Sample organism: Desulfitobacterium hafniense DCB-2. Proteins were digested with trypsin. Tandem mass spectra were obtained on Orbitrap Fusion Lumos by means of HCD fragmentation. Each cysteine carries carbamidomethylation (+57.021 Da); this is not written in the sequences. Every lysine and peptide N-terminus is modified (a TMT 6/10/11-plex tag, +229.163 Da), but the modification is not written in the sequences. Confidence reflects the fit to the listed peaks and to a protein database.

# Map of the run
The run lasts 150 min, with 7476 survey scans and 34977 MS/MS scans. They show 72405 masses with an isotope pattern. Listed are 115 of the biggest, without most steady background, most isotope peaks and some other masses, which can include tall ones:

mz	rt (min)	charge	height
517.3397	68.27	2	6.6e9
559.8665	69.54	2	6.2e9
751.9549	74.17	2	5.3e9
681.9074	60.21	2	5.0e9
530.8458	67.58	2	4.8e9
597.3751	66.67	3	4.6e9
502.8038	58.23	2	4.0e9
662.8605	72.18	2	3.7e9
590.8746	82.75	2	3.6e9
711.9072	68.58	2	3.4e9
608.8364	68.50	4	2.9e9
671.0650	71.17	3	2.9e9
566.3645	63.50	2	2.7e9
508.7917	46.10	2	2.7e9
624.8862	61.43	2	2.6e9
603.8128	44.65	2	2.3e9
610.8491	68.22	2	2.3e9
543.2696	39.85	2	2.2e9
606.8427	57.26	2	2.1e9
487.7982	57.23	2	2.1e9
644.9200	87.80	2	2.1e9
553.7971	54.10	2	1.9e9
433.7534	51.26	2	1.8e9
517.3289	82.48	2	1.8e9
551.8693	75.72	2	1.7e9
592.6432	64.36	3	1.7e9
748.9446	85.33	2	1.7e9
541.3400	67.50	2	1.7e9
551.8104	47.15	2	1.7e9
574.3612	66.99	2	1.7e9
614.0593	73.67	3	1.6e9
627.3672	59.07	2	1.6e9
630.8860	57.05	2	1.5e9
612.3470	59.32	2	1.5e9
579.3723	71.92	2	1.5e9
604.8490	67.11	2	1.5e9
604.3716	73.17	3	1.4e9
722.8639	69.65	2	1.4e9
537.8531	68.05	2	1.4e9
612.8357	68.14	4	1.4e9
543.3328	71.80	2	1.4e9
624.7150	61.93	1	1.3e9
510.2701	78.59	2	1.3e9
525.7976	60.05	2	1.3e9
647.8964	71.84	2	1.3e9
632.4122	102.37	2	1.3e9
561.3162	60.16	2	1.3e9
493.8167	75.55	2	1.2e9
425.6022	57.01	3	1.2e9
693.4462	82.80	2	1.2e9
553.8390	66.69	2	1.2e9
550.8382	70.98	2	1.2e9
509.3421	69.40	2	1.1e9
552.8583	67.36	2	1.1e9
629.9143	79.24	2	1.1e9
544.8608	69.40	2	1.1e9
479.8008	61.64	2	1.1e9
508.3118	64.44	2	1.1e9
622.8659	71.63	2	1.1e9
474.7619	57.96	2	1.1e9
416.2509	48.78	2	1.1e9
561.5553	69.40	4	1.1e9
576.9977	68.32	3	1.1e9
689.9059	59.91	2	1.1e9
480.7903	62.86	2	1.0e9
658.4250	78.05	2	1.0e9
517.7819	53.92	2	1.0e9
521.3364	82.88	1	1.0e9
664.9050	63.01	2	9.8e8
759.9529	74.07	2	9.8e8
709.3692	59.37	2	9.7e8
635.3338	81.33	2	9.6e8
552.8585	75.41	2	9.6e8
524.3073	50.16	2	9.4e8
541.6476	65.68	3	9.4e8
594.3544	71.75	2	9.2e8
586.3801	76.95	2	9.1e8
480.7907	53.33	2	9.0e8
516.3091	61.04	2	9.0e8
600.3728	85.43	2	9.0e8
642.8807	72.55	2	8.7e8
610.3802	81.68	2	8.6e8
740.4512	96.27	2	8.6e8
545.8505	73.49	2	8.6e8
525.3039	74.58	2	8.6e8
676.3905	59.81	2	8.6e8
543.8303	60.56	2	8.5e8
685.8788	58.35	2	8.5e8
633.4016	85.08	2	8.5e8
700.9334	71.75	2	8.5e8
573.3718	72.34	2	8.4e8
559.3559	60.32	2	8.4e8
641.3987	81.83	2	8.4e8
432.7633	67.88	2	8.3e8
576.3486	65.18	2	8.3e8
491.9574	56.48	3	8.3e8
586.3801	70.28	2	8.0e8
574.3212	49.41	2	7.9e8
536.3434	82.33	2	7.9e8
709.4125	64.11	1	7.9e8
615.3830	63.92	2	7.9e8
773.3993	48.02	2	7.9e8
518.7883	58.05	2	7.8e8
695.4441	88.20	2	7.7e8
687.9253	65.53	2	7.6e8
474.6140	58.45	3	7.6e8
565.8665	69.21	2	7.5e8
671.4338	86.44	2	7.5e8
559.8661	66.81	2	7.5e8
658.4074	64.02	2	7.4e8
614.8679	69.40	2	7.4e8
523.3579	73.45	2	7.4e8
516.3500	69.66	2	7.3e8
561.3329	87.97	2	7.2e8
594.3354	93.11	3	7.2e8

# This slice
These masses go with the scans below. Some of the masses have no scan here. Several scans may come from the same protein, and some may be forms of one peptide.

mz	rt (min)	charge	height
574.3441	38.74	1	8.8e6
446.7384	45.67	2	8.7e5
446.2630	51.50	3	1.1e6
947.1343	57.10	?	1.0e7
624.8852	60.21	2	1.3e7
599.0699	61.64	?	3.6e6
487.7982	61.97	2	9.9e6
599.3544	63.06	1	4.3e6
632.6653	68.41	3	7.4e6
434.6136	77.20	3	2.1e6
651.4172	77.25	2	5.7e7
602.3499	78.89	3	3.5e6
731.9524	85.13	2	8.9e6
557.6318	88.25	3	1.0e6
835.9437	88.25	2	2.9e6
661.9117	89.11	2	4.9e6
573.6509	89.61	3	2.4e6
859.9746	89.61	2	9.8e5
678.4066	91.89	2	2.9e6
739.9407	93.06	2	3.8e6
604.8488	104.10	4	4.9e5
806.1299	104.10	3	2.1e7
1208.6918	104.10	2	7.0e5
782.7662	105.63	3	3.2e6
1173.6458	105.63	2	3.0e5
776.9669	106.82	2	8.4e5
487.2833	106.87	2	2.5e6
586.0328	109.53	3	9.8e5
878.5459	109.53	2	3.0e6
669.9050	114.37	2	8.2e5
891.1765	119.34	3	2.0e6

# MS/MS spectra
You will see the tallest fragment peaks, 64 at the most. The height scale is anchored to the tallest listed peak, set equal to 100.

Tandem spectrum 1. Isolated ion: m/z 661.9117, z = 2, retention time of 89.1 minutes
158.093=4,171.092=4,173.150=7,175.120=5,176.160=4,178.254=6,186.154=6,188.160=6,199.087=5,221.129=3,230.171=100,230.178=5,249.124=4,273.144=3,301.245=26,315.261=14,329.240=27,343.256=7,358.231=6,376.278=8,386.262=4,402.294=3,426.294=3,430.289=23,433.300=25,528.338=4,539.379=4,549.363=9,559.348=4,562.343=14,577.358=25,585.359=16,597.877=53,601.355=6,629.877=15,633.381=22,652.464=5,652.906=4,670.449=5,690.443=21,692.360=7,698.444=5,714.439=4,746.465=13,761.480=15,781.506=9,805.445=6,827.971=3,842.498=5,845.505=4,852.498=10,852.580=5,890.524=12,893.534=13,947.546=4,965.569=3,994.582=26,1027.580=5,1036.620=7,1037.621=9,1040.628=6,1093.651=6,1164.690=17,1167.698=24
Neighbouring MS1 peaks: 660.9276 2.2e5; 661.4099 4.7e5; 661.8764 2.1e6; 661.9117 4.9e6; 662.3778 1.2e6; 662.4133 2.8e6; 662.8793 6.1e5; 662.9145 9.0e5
Candidate peptides:
1. VTFLAEGK [99%]
Source protein: Sigma54 specific transcriptional regulator, Fis family (Dhaf_0306, B8G0V4)
Identified fragments: y1 at 376.28, y2 at 433.30, y3 at 562.34, y4 at 633.38, y5 at 746.47, y6 at 893.53, y7 at 994.58, b1 at 329.24, b2 at 430.29, b3 at 577.36, b4 at 690.44, b5 at 761.48, b6 at 890.52, b7 at 947.55, b3-H2O at 559.35, a1 at 301.25, a2 at 402.29, a3 at 549.36, precursor-H2O^2 at 652.91, int(TF-CO) at 221.13, int(TF) at 249.12, intact tag at 230.17

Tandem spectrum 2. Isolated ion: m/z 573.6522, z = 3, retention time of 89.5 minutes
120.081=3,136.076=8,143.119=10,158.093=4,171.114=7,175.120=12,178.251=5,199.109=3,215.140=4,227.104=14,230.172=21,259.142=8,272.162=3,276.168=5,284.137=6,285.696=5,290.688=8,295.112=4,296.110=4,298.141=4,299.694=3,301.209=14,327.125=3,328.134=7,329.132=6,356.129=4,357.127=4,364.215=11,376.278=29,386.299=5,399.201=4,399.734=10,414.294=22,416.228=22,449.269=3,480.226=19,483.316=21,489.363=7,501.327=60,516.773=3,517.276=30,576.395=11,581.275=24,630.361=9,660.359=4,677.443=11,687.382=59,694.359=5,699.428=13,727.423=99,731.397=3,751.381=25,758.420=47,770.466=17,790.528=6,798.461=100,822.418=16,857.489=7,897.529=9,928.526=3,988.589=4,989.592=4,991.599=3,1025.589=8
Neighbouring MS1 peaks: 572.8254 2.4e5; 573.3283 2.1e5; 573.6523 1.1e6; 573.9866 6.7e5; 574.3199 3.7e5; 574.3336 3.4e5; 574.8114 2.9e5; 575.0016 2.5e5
Candidate peptides:
1. AISPEAVAGLTGM(ox)TR [99%]
Source protein: N-acetylmuramoyl-L-alanine amidase (Dhaf_4484, B8FWI7)
Identified fragments: y1 at 175.12, y2 at 276.17, y4 at 480.23, y5 at 581.28, y6 at 694.36, y7 at 751.38, y8 at 822.42, b1 at 301.21, b2 at 414.29, b3 at 501.33, b5 at 727.42, b6 at 798.46, b7 at 897.53, b9 at 1025.59, y1-NH3 at 158.09, y2-NH3 at 259.14, y4-CH4SO at 416.23, y5-CH4SO at 517.28, y6-CH4SO at 630.36, y7-CH4SO at 687.38, y8-CH4SO at 758.42, y9-CH4SO at 857.49, y10-CH4SO at 928.53, b3-H2O at 483.32, a2 at 386.30, a5 at 699.43, a6 at 770.47, int(AV-CO) at 143.12, int(AV) at 171.11, int(PE-CO) at 199.11, int(LT) at 215.14, int(PE) at 227.10, int(GLT) at 272.16, int(PEA) at 298.14, intact tag at 230.17

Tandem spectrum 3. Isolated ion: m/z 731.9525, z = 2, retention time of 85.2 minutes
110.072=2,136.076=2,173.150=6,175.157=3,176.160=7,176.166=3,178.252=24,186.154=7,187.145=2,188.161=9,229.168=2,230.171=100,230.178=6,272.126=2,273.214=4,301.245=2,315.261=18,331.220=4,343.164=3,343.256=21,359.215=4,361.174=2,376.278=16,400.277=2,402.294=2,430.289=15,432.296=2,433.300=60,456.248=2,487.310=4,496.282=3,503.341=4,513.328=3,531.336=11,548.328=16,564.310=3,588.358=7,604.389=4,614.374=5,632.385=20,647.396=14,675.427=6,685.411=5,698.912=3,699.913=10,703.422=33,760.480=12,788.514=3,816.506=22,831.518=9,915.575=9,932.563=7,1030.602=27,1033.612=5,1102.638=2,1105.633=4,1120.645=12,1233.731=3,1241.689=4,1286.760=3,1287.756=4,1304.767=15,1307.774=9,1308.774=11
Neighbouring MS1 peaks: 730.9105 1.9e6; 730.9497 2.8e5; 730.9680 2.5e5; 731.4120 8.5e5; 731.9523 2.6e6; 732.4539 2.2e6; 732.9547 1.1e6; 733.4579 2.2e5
Candidate peptides:
1. LSTTALVDGK [99%]
Source protein: P-type Ca(2+) transporter (Dhaf_2380, B8FTH5)
Identified fragments: y1 at 376.28, y2 at 433.30, y3 at 548.33, y4 at 647.40, y5 at 760.48, y6 at 831.52, y7 at 932.56, y8 at 1033.61, y9 at 1120.65, b1 at 343.26, b2 at 430.29, b3 at 531.34, b4 at 632.39, b5 at 703.42, b6 at 816.51, b7 at 915.58, b8 at 1030.60, y9-H2O at 1102.64, b3-H2O at 513.33, b4-H2O at 614.37, b5-H2O at 685.41, a1 at 315.26, a2 at 402.29, a3 at 503.34, a4 at 604.39, a5 at 675.43, a6 at 788.51, int(VDG) at 272.13, int(STTA) at 361.17, intact tag at 230.17

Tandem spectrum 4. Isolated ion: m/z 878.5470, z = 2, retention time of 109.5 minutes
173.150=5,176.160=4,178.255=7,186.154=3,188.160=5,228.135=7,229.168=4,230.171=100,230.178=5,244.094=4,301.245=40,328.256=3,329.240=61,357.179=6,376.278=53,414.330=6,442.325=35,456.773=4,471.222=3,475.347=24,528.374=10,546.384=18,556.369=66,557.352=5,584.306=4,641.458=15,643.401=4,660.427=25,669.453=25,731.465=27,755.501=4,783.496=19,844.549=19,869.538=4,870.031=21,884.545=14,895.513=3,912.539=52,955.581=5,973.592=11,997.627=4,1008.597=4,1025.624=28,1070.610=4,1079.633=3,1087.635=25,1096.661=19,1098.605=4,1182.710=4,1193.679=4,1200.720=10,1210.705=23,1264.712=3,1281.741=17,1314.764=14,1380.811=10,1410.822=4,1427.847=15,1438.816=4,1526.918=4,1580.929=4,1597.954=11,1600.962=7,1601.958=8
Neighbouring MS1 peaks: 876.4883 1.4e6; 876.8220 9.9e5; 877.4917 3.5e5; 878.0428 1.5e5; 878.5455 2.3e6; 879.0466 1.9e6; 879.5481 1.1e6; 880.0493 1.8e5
Candidate peptides:
1. VLNINELANAVK [99%]
Source protein: PilT protein domain protein (Dhaf_0393, B8G1T7)
Identified fragments: y1 at 376.28, y2 at 475.35, y3 at 546.38, y4 at 660.43, y5 at 731.47, y6 at 844.55, y7 at 973.59, y8 at 1087.64, y9 at 1200.72, y10 at 1314.76, y11 at 1427.85, b1 at 329.24, b2 at 442.33, b3 at 556.37, b4 at 669.45, b5 at 783.50, b6 at 912.54, b7 at 1025.62, b8 at 1096.66, b9 at 1210.71, b10 at 1281.74, b11 at 1380.81, y4-NH3 at 643.40, y7-H2O at 955.58, y8-NH3 at 1070.61, y9-H2O at 1182.71, y11-NH3 at 1410.82, b6-NH3 at 895.51, b7-NH3 at 1008.60, b8-NH3 at 1079.63, b9-NH3 at 1193.68, b10-NH3 at 1264.71, a1 at 301.25, a2 at 414.33, a3 at 528.37, a4 at 641.46, a5 at 755.50, a6 at 884.55, a7 at 997.63, precursor-H2O^2 at 869.54, precursor-NH3^2 at 870.03, int(LN) at 228.14, int(NE) at 244.09, int(INE) at 357.18, int(NINE) at 471.22, intact tag at 230.17

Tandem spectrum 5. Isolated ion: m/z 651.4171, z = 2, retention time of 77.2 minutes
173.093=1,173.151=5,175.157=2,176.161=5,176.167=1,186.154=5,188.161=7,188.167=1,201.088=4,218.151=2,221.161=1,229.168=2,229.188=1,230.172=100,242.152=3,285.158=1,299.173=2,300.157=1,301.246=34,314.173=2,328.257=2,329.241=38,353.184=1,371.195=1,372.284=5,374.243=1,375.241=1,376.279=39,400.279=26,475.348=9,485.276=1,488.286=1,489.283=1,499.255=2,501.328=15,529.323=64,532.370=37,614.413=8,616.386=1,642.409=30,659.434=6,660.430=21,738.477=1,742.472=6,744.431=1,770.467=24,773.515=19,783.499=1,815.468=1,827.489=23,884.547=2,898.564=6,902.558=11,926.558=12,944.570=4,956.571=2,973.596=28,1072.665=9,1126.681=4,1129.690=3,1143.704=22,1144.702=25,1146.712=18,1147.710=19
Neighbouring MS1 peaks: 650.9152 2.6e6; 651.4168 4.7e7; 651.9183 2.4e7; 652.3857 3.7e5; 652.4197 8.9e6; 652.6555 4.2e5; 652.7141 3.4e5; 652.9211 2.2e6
Candidate peptides:
1. VAELQGVK [99%]
Source protein: PilT protein domain protein (Dhaf_0393, B8G1T7)
Identified fragments: y1 at 376.28, y2 at 475.35, y3 at 532.37, y4 at 660.43, y5 at 773.52, y6 at 902.56, y7 at 973.60, b1 at 329.24, b2 at 400.28, b3 at 529.32, b4 at 642.41, b5 at 770.47, b6 at 827.49, b7 at 926.56, y6-H2O at 884.55, y7-NH3 at 956.57, a1 at 301.25, a2 at 372.28, a3 at 501.33, a4 at 614.41, a5 at 742.47, a7 at 898.56, int(AE-CO) at 173.09, int(AE) at 201.09, int(LQ) at 242.15, int(QGV) at 285.16, int(LQG) at 299.17, int(AEL) at 314.17, int(ELQ-H2O) at 353.18, int(ELQ) at 371.20, intact tag at 230.17

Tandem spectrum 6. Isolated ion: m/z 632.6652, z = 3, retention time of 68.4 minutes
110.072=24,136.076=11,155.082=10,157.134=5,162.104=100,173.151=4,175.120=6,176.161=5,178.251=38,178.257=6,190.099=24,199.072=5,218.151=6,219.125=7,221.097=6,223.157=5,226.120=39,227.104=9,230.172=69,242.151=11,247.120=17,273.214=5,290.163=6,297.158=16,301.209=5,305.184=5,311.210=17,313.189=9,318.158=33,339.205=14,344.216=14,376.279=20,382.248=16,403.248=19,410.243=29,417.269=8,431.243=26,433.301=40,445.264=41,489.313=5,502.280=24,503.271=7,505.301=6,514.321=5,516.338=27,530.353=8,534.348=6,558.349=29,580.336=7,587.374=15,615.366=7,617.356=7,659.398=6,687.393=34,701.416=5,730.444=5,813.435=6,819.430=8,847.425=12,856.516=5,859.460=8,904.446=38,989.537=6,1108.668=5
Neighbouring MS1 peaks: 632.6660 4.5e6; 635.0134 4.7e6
Candidate peptides:
1. NTIECGINNAM(ox)GK [98%]
Source protein: Sigma54 specific transcriptional regulator, Fis family (Dhaf_0306, B8G0V4)
Identified fragments: y1 at 376.28, y2 at 433.30, y3 at 580.34, b1 at 344.22, b2 at 445.26, b3 at 558.35, b4 at 687.39, b5 at 847.43, b6 at 904.45, y3-CH4SO at 516.34, y4-CH4SO at 587.37, y5-CH4SO at 701.42, a2 at 417.27, a3 at 530.35, a4 at 659.40, a5 at 819.43, intact tag at 230.17

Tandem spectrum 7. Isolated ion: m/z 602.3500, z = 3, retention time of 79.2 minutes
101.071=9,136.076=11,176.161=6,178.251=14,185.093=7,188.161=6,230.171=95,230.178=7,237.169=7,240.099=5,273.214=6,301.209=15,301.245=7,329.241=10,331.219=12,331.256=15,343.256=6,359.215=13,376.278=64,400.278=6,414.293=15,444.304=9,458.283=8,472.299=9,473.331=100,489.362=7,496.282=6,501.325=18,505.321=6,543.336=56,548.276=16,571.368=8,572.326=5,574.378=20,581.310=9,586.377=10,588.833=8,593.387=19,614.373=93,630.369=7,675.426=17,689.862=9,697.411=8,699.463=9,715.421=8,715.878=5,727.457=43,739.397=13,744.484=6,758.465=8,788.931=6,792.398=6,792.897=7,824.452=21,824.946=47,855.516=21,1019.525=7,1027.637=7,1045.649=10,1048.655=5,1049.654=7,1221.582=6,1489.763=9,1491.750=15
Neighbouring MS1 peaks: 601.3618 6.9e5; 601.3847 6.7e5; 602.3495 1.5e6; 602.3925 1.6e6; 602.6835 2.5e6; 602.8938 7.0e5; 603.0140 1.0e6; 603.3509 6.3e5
Candidate peptides:
1. AIEALQQM(ox)TTPK [99%]
Source protein: P-type Ca(2+) transporter (Dhaf_2380, B8FTH5)
Identified fragments: y1 at 376.28, y2 at 473.33, y2^2 at 237.17, y3 at 574.38, y4 at 675.43, b1 at 301.21, b2 at 414.29, b3 at 543.34, b4 at 614.37, b5 at 727.46, b6 at 855.52, y5-CH4SO at 758.47, a1 at 273.21, a4 at 586.38, a5 at 699.46, Imm-Q at 101.07, intact tag at 230.17

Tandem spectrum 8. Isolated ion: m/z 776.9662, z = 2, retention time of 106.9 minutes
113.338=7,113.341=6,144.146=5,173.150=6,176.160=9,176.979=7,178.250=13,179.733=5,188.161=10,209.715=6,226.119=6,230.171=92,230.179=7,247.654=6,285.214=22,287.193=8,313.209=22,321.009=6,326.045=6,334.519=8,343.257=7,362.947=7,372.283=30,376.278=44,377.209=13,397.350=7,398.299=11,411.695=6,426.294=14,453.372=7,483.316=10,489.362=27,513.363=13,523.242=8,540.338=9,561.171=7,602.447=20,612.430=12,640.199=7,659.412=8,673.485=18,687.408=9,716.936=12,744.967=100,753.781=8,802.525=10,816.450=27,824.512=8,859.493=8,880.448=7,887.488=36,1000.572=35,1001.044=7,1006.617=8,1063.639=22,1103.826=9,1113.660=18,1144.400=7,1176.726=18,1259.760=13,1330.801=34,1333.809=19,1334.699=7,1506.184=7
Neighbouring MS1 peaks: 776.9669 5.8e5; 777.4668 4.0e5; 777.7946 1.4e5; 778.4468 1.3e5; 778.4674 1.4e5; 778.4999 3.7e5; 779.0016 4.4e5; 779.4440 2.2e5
Candidate peptides:
1. M(ox)IGGFEALLK [99%]
Source protein: Putative pyrophosphorylase ModD (Dhaf_2229, B8FSQ1)
Identified fragments: y1 at 376.28, y2 at 489.36, y3 at 602.45, y4 at 673.49, y5 at 802.53, y7 at 1006.62, y8 at 1063.64, y9 at 1176.73, b1 at 377.21, b6 at 880.45, b2-CH4SO at 426.29, b3-CH4SO at 483.32, b4-CH4SO at 540.34, b5-CH4SO at 687.41, b6-CH4SO at 816.45, b7-CH4SO at 887.49, b8-CH4SO at 1000.57, b9-CH4SO at 1113.66, precursor-CH4SO^2 at 744.97, intact tag at 230.17

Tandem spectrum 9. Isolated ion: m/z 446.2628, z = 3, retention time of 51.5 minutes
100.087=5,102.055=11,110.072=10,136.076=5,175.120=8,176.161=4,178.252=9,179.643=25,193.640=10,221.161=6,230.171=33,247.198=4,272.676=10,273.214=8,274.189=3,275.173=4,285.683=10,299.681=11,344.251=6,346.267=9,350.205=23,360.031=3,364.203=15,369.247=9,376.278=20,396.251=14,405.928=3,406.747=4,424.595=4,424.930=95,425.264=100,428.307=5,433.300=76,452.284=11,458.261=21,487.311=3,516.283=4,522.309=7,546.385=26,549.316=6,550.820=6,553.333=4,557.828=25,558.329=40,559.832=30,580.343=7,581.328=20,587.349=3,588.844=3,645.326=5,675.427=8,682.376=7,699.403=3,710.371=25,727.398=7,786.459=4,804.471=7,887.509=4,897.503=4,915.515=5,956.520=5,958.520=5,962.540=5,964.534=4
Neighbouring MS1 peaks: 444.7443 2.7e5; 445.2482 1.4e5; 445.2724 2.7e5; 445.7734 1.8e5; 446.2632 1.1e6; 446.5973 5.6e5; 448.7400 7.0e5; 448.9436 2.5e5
Candidate peptides:
1. RM(ox)EELGK [99%]
Source protein: P-type Ca(2+) transporter (Dhaf_2380, B8FTH5)
Identified fragments: y1 at 376.28, y2 at 433.30, y3 at 546.39, y4 at 675.43, y5 at 804.47, b1^2 at 193.64, y5-H2O at 786.46, y6-CH4SO at 887.51, b2-NH3 at 516.28, b3-NH3 at 645.33, b4-CH4SO at 727.40, b6-CH4SO at 897.50, precursor-CH4SO^3 at 424.93, Imm-E at 102.06, intact tag at 230.17, precursor-CH4SO^3 iso1 at 425.26

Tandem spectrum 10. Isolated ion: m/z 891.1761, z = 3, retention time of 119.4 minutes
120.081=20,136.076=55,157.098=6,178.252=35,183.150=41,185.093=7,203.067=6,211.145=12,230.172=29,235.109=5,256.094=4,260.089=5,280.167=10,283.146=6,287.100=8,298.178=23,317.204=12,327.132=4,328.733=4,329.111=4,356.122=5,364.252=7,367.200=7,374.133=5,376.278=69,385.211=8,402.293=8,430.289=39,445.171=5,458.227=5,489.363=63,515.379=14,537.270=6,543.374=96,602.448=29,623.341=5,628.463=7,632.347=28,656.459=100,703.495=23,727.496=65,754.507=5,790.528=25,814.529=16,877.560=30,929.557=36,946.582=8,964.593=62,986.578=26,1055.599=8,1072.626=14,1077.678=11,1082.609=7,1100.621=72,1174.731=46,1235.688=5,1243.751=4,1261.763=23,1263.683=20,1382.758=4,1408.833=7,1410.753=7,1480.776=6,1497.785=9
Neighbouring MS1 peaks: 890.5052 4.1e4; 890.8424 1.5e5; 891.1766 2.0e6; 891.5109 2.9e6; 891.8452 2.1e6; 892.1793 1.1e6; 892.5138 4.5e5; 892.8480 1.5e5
Candidate peptides:
1. SLIIASDGNYFSPISSSTLLK [99%]
Source protein: DUF370 domain-containing protein (Dhaf_0004, B8FXW9)
Identified fragments: y1 at 376.28, y2 at 489.36, y3 at 602.45, y4 at 703.50, y5 at 790.53, y6 at 877.56, y7 at 964.59, y8 at 1077.68, y9 at 1174.73, y10 at 1261.76, y11 at 1408.83, b1 at 317.20, b2 at 430.29, b3 at 543.37, b4 at 656.46, b5 at 727.50, b6 at 814.53, b7 at 929.56, b8 at 986.58, b9 at 1100.62, b10 at 1263.68, b11 at 1410.75, b12 at 1497.79, y7-H2O at 946.58, y10-H2O at 1243.75, b9-H2O at 1082.61, a2 at 402.29, a3 at 515.38, a4 at 628.46, a9 at 1072.63, a10 at 1235.69, a11 at 1382.76, int(SP-CO) at 157.10, int(PI-CO) at 183.15, int(SP) at 185.09, int(SD) at 203.07, int(PI) at 211.15, int(FS) at 235.11, int(SDG) at 260.09, int(SPI-H2O) at 280.17, int(DGN) at 287.10, int(SPI) at 298.18, int(SDGN) at 374.13, int(SPIS) at 385.21, Imm-F at 120.08, Imm-Y at 136.08, intact tag at 230.17

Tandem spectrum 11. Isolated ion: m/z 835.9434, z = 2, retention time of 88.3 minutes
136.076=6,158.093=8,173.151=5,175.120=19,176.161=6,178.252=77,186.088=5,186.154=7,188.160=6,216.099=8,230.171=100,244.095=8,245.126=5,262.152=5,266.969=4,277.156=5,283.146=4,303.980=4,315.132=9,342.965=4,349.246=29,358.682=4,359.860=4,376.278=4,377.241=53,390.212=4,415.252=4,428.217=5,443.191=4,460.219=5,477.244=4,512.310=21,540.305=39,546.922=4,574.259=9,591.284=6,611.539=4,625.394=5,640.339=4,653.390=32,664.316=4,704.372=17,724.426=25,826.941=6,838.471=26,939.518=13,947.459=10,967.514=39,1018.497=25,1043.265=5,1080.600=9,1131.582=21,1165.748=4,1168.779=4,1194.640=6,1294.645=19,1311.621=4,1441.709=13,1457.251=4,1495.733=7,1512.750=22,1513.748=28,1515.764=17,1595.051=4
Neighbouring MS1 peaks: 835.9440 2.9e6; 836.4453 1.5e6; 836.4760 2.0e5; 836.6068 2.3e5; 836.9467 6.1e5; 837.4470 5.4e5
Candidate peptides:
1. FYLANEINSQSR [99%]
Source protein: UPF0182 protein DSY1630 (DSY1630, Q24X23)
Identified fragments: y1 at 175.12, y2 at 262.15, y3 at 390.21, y4 at 477.24, y5 at 591.28, y6 at 704.37, y8 at 947.46, y9 at 1018.50, y10 at 1131.58, y11 at 1294.65, b1 at 377.24, b2 at 540.31, b3 at 653.39, b4 at 724.43, b5 at 838.47, b6 at 967.51, b7 at 1080.60, b8 at 1194.64, y1-NH3 at 158.09, y2-NH3 at 245.13, y4-NH3 at 460.22, y5-NH3 at 574.26, a1 at 349.25, a2 at 512.31, a3 at 625.39, a6 at 939.52, precursor-H2O^2 at 826.94, int(AN) at 186.09, int(SQ) at 216.10, int(NE) at 244.10, int(YL) at 277.16, int(ANE) at 315.13, int(LANE) at 428.22, Imm-Y at 136.08, intact tag at 230.17

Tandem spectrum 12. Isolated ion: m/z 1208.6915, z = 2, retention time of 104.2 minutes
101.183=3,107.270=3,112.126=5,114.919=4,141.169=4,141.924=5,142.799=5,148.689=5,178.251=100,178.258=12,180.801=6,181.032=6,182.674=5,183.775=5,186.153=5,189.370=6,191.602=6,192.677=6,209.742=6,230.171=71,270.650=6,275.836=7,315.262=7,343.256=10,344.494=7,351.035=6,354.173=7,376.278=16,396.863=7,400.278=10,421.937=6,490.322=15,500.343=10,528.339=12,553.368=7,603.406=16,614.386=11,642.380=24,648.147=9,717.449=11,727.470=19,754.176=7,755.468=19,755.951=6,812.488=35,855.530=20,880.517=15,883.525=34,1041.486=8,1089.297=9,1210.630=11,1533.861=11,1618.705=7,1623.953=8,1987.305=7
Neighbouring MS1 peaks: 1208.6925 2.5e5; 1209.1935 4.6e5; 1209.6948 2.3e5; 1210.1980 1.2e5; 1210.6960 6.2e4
Candidate peptides:
1. LGQNLGAPILTNDYNLNK [99%]
Source protein: PilT protein domain protein (Dhaf_0393, B8G1T7)
Identified fragments: y1 at 376.28, y2 at 490.32, y3 at 603.41, y4 at 717.45, y5 at 880.52, y8 at 1210.63, y11 at 1533.86, b1 at 343.26, b2 at 400.28, b3 at 528.34, b4 at 642.38, b5 at 755.47, b6 at 812.49, b7 at 883.53, a1 at 315.26, a3 at 500.34, a4 at 614.39, a5 at 727.47, a7 at 855.53, intact tag at 230.17

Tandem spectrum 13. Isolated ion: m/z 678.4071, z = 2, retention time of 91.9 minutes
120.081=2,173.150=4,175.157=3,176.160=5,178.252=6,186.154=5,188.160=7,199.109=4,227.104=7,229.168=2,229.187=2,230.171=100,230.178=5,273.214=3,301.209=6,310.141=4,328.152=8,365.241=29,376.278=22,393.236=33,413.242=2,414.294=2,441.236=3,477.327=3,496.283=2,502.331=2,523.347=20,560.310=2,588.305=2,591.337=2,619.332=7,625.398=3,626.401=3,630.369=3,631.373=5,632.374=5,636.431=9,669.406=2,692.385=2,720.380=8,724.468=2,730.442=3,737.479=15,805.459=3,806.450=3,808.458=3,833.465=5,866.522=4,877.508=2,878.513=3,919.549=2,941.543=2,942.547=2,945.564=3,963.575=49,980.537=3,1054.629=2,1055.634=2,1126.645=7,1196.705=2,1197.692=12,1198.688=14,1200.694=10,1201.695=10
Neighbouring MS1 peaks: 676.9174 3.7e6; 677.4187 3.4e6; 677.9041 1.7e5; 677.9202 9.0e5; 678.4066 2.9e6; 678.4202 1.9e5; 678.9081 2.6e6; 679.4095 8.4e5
Candidate peptides:
1. YPETLFK [99%]
Source protein: UPF0182 protein DSY1630 (DSY1630, Q24X23)
Identified fragments: y1 at 376.28, y2 at 523.35, y3 at 636.43, y4 at 737.48, y5 at 866.52, y6 at 963.58, b1 at 393.24, b3 at 619.33, b4 at 720.38, b5 at 833.47, b6 at 980.54, y6-H2O at 945.56, a1 at 365.24, a3 at 591.34, a4 at 692.39, precursor-H2O^2 at 669.41, int(PE-CO) at 199.11, int(PE) at 227.10, int(PET-H2O) at 310.14, int(PET) at 328.15, int(PETL) at 441.24, int(PETLF) at 588.31, Imm-F at 120.08, intact tag at 230.17

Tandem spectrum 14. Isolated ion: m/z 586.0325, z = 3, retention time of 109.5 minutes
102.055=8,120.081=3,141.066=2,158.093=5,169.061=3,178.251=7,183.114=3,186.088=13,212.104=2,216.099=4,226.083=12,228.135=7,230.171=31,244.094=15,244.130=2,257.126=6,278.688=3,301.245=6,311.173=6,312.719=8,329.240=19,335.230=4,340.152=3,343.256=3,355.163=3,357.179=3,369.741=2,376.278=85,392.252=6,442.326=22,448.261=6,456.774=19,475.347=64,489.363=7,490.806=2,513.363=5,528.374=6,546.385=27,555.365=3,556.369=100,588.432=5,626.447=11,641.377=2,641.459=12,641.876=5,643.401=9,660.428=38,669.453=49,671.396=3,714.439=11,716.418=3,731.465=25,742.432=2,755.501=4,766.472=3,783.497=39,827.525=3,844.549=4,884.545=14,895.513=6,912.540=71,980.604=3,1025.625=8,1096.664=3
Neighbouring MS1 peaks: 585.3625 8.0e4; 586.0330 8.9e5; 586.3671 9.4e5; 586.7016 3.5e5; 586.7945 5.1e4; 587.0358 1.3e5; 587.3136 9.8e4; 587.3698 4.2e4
The same neutral mass as scan 4, at another charge and at about the same time. Recurring here: scan 4's b7, b8, y1, y2, y3, y4, y5 and y6.
Candidate peptides:
1. VLNINELANAVK [99%]
Source protein: PilT protein domain protein (Dhaf_0393, B8G1T7)
Identified fragments: y1 at 376.28, y2 at 475.35, y3 at 546.39, y4 at 660.43, y5 at 731.47, y6 at 844.55, b1 at 329.24, b2 at 442.33, b3 at 556.37, b4 at 669.45, b5 at 783.50, b6 at 912.54, b7 at 1025.63, b8 at 1096.66, y4-NH3 at 643.40, y6-NH3 at 827.53, b5-NH3 at 766.47, b6-NH3 at 895.51, a1 at 301.25, a3 at 528.37, a4 at 641.46, a5 at 755.50, a6 at 884.55, int(AN-CO) at 158.09, int(AN) at 186.09, int(NE-CO) at 216.10, int(NE-H2O) at 226.08, int(LN) at 228.14, int(NE) at 244.09, int(ANA) at 257.13, int(INE) at 357.18, Imm-E at 102.06, intact tag at 230.17

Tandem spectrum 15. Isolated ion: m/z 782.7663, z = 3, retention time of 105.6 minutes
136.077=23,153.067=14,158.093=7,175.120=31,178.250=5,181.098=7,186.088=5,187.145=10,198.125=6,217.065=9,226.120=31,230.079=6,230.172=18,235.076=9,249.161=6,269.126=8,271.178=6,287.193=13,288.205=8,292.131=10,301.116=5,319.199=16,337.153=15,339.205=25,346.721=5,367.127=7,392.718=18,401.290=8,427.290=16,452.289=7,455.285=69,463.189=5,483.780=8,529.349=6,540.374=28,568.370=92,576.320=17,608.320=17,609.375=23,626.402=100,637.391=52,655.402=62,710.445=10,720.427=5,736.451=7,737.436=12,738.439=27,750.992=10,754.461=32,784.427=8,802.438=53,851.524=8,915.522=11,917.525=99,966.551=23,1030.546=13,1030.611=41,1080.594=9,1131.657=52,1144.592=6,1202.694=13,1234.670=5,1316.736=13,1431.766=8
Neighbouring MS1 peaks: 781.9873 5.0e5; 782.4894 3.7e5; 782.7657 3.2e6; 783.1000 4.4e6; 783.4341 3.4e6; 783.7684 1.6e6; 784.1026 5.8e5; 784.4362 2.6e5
Candidate peptides:
1. GPALSM(ox)LDNATLYQPQLLR [99%]
Source protein: Peptidase M42 family protein (Dhaf_2767, B8FX72)
Identified fragments: y1 at 175.12, y2 at 288.21, y3 at 401.29, y4 at 529.35, y5 at 626.40, y6 at 754.46, y7 at 917.53, y8 at 1030.61, y9 at 1131.66, y10 at 1202.69, y11 at 1316.74, y12 at 1431.77, b1 at 287.19, b3 at 455.29, b4 at 568.37, b5 at 655.40, b6 at 802.44, b7 at 915.52, b8 at 1030.55, b9 at 1144.59, y1-NH3 at 158.09, y2-NH3 at 271.18, y5-NH3 at 609.38, y6-NH3 at 737.44, b5-H2O at 637.39, b6-CH4SO at 738.44, b6-H2O at 784.43, b7-CH4SO at 851.52, b8-CH4SO at 966.55, b9-CH4SO at 1080.59, a3 at 427.29, a4 at 540.37, int(NA) at 186.09, int(QP-CO) at 198.13, int(SM(ox)-H2O) at 217.07, int(QP) at 226.12, int(DN) at 230.08, int(SM(ox)) at 235.08, int(YQ) at 292.13, int(DNA) at 301.12, int(PQL) at 339.21, int(PQLL) at 452.29, int(SM(ox)LD) at 463.19, Imm-Y at 136.08, intact tag at 230.17

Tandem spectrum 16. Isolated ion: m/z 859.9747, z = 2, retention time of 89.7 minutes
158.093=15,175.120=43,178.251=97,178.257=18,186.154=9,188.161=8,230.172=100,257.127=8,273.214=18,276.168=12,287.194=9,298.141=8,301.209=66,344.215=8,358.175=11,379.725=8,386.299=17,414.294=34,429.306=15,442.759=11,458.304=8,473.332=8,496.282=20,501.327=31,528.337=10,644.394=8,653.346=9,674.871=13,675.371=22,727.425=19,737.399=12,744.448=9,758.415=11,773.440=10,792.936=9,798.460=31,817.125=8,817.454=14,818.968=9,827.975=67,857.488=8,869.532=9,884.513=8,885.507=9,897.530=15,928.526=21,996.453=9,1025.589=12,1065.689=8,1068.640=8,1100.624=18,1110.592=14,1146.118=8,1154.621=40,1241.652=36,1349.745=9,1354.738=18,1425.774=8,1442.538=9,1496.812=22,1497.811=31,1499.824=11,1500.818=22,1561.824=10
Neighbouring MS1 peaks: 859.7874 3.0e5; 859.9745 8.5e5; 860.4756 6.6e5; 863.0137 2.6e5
The same neutral mass as scan 2, at another charge and at about the same time. Shared peaks include that scan's b2, b3, b5, b6, b7, b9, y1 and y2.
Candidate peptides:
1. AISPEAVAGLTGM(ox)TR [99%]
Source protein: N-acetylmuramoyl-L-alanine amidase (Dhaf_4484, B8FWI7)
Identified fragments: y1 at 175.12, y2 at 276.17, b1 at 301.21, b2 at 414.29, b3 at 501.33, b5 at 727.43, b6 at 798.46, b7 at 897.53, b9 at 1025.59, y1-NH3 at 158.09, y8-CH4SO at 758.42, y9-CH4SO at 857.49, y10-CH4SO at 928.53, y12-CH4SO at 1154.62, y13-CH4SO at 1241.65, y14-CH4SO at 1354.74, b13-H2O at 1425.77, a1 at 273.21, a2 at 386.30, a3 at 473.33, a7 at 869.53, precursor-CH4SO^2 at 827.98, int(PEA) at 298.14, intact tag at 230.17

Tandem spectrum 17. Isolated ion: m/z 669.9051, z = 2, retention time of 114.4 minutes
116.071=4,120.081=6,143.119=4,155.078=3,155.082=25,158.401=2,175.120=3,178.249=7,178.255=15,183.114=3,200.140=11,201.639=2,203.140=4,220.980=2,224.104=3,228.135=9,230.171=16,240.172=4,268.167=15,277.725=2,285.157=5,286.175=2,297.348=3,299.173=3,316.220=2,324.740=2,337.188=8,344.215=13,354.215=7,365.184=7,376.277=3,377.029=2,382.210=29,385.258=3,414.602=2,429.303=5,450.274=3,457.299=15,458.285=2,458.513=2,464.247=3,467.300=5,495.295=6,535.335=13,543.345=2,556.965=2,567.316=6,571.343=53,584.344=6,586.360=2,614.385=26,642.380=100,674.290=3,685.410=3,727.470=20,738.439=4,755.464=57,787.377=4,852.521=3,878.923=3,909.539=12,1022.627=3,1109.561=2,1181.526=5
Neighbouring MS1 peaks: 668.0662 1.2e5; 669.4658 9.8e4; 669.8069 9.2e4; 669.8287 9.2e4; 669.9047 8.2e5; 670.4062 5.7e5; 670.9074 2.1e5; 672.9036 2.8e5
Candidate peptides:
1. NLNAIPGLNLA [99%]
Source protein: tRNA N6-adenosine threonylcarbamoyltransferase (tsaD, Q24QC9)
Identified fragments: y2 at 203.14, y6 at 584.34, b1 at 344.22, b2 at 457.30, b3 at 571.34, b4 at 642.38, b5 at 755.46, b6 at 852.52, b7 at 909.54, b8 at 1022.63, y3-H2O at 299.17, y6-NH3 at 567.32, b5-NH3 at 738.44, a1 at 316.22, a2 at 429.30, a3 at 543.35, a4 at 614.39, a5 at 727.47, int(PG) at 155.08, int(LN-CO) at 200.14, int(LN) at 228.14, int(IPG) at 268.17, int(GLN) at 285.16, int(PGLN) at 382.21, int(PGLNL) at 495.30, intact tag at 230.17

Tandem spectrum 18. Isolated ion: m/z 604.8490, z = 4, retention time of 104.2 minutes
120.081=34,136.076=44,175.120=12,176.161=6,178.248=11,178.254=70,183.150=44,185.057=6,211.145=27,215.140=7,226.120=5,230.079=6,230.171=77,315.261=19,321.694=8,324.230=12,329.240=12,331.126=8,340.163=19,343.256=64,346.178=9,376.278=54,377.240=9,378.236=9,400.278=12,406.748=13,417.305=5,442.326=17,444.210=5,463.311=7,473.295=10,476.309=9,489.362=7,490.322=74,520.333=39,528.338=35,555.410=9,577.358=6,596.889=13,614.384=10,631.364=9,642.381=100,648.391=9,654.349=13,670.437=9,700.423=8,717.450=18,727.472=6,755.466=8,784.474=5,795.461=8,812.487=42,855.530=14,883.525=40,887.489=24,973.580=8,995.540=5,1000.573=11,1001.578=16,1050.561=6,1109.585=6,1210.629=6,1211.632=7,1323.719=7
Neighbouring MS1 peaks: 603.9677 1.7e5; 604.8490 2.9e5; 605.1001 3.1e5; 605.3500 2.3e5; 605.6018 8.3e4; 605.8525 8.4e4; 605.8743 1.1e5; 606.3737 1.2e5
The same neutral mass as scan 12, at another charge and at about the same time. Shared peaks include scan 12's b4, b5, b6, b7, y1, y2, y4 and y8.
Candidate peptides:
1. LGQNLGAPILTNDYNLNK [99%]
Source protein: PilT protein domain protein (Dhaf_0393, B8G1T7)
Identified fragments: y1 at 376.28, y2 at 490.32, y4 at 717.45, y6 at 995.54, y7 at 1109.59, y8 at 1210.63, y9 at 1323.72, b1 at 343.26, b2 at 400.28, b3 at 528.34, b4 at 642.38, b5 at 755.47, b6 at 812.49, b7 at 883.53, y2-NH3 at 473.30, y4-NH3 at 700.42, b6-NH3 at 795.46, a1 at 315.26, a4 at 614.38, a5 at 727.47, a7 at 855.53, int(PI-CO) at 183.15, int(PI) at 211.15, int(LT) at 215.14, int(GAP) at 226.12, int(ND) at 230.08, int(PIL) at 324.23, int(TND) at 331.13, int(LTND) at 444.21, int(PILTND) at 654.35, Imm-Y at 136.08, intact tag at 230.17, y8 iso1 at 1211.63

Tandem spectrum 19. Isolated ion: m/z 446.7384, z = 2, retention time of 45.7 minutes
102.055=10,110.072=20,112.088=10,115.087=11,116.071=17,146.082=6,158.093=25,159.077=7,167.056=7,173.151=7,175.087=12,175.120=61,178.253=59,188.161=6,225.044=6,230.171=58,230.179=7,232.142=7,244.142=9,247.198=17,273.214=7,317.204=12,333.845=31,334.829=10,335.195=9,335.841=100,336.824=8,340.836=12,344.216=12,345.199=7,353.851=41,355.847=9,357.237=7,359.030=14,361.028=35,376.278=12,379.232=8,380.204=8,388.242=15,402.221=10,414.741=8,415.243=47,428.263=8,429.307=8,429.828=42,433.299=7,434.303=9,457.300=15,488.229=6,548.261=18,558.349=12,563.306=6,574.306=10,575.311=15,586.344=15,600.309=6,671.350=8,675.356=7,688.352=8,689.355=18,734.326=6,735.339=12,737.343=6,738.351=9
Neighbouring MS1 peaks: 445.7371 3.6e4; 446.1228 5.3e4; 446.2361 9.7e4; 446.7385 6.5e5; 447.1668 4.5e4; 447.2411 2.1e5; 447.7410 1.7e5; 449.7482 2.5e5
Candidate peptides: none found

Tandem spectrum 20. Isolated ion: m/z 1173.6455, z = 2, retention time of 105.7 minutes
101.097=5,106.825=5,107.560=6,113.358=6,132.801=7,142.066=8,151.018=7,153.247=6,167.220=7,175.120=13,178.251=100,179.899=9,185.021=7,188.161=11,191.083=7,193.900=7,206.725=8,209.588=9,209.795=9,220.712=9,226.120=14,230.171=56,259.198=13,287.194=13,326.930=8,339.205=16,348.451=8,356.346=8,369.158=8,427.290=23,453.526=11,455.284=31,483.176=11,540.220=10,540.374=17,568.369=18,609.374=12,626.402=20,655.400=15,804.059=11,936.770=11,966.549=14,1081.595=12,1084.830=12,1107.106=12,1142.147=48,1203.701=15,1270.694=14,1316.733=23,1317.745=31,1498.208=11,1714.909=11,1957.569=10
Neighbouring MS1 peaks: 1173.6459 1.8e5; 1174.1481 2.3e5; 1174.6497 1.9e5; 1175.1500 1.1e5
The same neutral mass as scan 15, in a different charge state and at about the same time. The peaks in common include scan 15's b1, b3, b4, b5, y1, y5 and y11.
Candidate peptides:
1. GPALSM(ox)LDNATLYQPQLLR [90%]
Source protein: Peptidase M42 family protein (Dhaf_2767, B8FX72)
Identified fragments: y1 at 175.12, y5 at 626.40, y11 at 1316.73, b1 at 287.19, b3 at 455.28, b4 at 568.37, b5 at 655.40, y5-NH3 at 609.37, b8-CH4SO at 966.55, a1 at 259.20, a3 at 427.29, a4 at 540.37, int(PQL) at 339.21, intact tag at 230.17, y11 iso1 at 1317.75

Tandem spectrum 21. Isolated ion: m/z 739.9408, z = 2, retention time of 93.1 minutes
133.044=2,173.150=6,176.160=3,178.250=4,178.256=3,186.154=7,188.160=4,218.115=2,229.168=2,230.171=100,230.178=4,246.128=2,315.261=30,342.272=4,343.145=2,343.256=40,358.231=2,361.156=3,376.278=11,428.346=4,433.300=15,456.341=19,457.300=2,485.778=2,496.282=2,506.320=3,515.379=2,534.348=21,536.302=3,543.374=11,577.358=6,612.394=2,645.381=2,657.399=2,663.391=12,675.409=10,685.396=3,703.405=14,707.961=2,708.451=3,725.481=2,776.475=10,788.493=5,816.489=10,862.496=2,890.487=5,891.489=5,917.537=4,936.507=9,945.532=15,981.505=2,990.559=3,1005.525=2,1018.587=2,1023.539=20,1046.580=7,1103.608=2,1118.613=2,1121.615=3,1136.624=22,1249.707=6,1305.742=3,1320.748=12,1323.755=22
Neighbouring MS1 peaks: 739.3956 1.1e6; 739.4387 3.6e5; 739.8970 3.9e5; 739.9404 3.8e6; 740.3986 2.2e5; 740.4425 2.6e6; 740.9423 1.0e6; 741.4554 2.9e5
Candidate peptides:
1. ILSCLETGK [99%]
Source protein: Sigma54 specific transcriptional regulator, Fis family (Dhaf_0306, B8G0V4)
Identified fragments: y1 at 376.28, y2 at 433.30, y3 at 534.35, y4 at 663.39, y5 at 776.48, y6 at 936.51, y7 at 1023.54, y8 at 1136.62, b1 at 343.26, b2 at 456.34, b3 at 543.37, b4 at 703.41, b5 at 816.49, b6 at 945.53, b7 at 1046.58, b8 at 1103.61, y4-H2O at 645.38, y7-H2O at 1005.53, y8-H2O at 1118.61, b4-H2O at 685.40, a1 at 315.26, a2 at 428.35, a3 at 515.38, a4 at 675.41, a5 at 788.49, a6 at 917.54, a7 at 1018.59, int(LSC-H2O) at 343.15, int(LSC) at 361.16, Imm-C(cam) at 133.04, intact tag at 230.17

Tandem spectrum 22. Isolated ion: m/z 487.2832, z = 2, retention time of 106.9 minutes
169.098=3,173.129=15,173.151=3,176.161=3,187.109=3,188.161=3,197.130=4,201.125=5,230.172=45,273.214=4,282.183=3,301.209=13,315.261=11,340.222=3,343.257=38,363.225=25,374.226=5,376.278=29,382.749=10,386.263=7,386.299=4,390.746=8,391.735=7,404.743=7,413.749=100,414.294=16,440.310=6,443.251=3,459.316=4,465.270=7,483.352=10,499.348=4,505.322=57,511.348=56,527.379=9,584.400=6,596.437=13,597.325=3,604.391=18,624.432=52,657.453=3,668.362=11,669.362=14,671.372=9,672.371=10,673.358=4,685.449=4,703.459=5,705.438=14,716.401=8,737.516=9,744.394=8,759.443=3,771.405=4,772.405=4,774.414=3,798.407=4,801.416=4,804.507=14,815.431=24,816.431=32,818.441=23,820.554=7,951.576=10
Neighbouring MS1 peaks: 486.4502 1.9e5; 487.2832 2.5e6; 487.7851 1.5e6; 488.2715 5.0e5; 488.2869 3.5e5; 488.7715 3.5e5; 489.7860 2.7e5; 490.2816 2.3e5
Candidate peptides: not identified

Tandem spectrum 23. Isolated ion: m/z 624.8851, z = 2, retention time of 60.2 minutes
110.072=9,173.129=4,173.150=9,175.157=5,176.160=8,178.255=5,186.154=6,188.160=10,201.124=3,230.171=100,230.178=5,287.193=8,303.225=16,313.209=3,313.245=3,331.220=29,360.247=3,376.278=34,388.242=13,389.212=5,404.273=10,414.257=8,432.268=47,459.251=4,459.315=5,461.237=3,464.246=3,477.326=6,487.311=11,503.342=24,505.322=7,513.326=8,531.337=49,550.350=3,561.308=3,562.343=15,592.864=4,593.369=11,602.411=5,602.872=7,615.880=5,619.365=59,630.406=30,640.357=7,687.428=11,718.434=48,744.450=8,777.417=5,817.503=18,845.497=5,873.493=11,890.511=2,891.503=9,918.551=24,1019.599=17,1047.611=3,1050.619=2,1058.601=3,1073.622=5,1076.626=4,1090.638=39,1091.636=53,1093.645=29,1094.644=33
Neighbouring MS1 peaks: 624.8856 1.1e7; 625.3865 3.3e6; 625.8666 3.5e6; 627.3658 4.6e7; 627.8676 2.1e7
Candidate peptides:
1. TTVVGGEK [99%]
Source protein: N-acetylmuramoyl-L-alanine amidase (Dhaf_4484, B8FWI7)
Identified fragments: y1 at 376.28, y2 at 505.32, y3 at 562.34, y4 at 619.37, y5 at 718.43, y6 at 817.50, y7 at 918.55, b1 at 331.22, b2 at 432.27, b3 at 531.34, b4 at 630.41, b5 at 687.43, b6 at 744.45, b7 at 873.49, y2-H2O at 487.31, b2-H2O at 414.26, b3-H2O at 513.33, a1 at 303.23, a2 at 404.27, a3 at 503.34, a4 at 602.41, a7 at 845.50, precursor-H2O^2 at 615.88, int(TV-CO) at 173.13, int(TV) at 201.12, intact tag at 230.17

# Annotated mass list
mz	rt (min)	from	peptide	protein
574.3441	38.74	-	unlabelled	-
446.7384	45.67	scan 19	unlabelled	-
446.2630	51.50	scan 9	RM(ox)EELGK	P-type Ca(2+) transporter (B8FTH5)
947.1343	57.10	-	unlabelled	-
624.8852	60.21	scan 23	TTVVGGEK	N-acetylmuramoyl-L-alanine amidase (B8FWI7)
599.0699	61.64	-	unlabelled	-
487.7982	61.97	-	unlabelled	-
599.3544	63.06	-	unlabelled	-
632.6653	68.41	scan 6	NTIECGINNAM(ox)GK	Sigma54 specific transcriptional regulator, Fis family (B8G0V4)
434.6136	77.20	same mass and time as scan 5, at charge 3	VAELQGVK	PilT protein domain protein (B8G1T7)
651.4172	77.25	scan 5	VAELQGVK	PilT protein domain protein (B8G1T7)
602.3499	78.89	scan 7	AIEALQQM(ox)TTPK	P-type Ca(2+) transporter (B8FTH5)
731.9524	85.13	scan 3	LSTTALVDGK	P-type Ca(2+) transporter (B8FTH5)
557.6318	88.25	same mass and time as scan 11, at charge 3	FYLANEINSQSR	DSY1630
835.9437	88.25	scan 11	FYLANEINSQSR	DSY1630
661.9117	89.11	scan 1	VTFLAEGK	Sigma54 specific transcriptional regulator, Fis family (B8G0V4)
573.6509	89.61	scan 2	AISPEAVAGLTGM(ox)TR	N-acetylmuramoyl-L-alanine amidase (B8FWI7)
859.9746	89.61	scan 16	AISPEAVAGLTGM(ox)TR	N-acetylmuramoyl-L-alanine amidase (B8FWI7)
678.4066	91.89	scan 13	YPETLFK	DSY1630
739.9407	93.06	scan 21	ILSCLETGK	Sigma54 specific transcriptional regulator, Fis family (B8G0V4)
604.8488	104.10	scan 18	LGQNLGAPILTNDYNLNK	PilT protein domain protein (B8G1T7)
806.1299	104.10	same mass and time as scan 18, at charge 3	LGQNLGAPILTNDYNLNK	PilT protein domain protein (B8G1T7)
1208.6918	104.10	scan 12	LGQNLGAPILTNDYNLNK	PilT protein domain protein (B8G1T7)
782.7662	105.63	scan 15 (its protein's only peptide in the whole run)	GPALSM(ox)LDNATLYQPQLLR	Peptidase M42 family protein (B8FX72) (rests on one peptide)
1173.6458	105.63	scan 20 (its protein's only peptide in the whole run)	GPALSM(ox)LDNATLYQPQLLR	Peptidase M42 family protein (B8FX72) (rests on one peptide)
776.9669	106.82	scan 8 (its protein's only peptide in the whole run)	M(ox)IGGFEALLK	Putative pyrophosphorylase ModD (B8FSQ1) (rests on one peptide)
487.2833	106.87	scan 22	unlabelled	-
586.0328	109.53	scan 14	VLNINELANAVK	PilT protein domain protein (B8G1T7)
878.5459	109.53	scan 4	VLNINELANAVK	PilT protein domain protein (B8G1T7)
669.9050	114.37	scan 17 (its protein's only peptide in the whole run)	NLNAIPGLNLA	tsaD (rests on one peptide)
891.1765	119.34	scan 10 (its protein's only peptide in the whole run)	SLIIASDGNYFSPISSSTLLK	DUF370 domain-containing protein (B8FXW9) (rests on one peptide)

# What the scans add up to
- Scans 1, 6 and 21: 3 peptides of Sigma54 specific transcriptional regulator, Fis family (Dhaf_0306, B8G0V4). These scans cover residues 15-22, 276-284 and 570-582 of its 657 residues.
- Scans 2, 16 and 23: 2 peptides of N-acetylmuramoyl-L-alanine amidase (Dhaf_4484, B8FWI7). These scans cover residues 218-240 of its 543 residues.
- Scans 3, 7 and 9: 3 peptides of P-type Ca(2+) transporter (Dhaf_2380, B8FTH5). These scans cover residues 103-114, 237-243 and 449-458 of its 882 residues.
- Scans 4, 5, 12, 14 and 18: 3 peptides of PilT protein domain protein (Dhaf_0393, B8G1T7). These scans cover residues 264-301 of its 388 residues.
- Scans 11 and 13: 2 peptides of UPF0182 protein DSY1630 (DSY1630, Q24X23). These scans cover residues 531-542 and 656-662 of its 960 residues.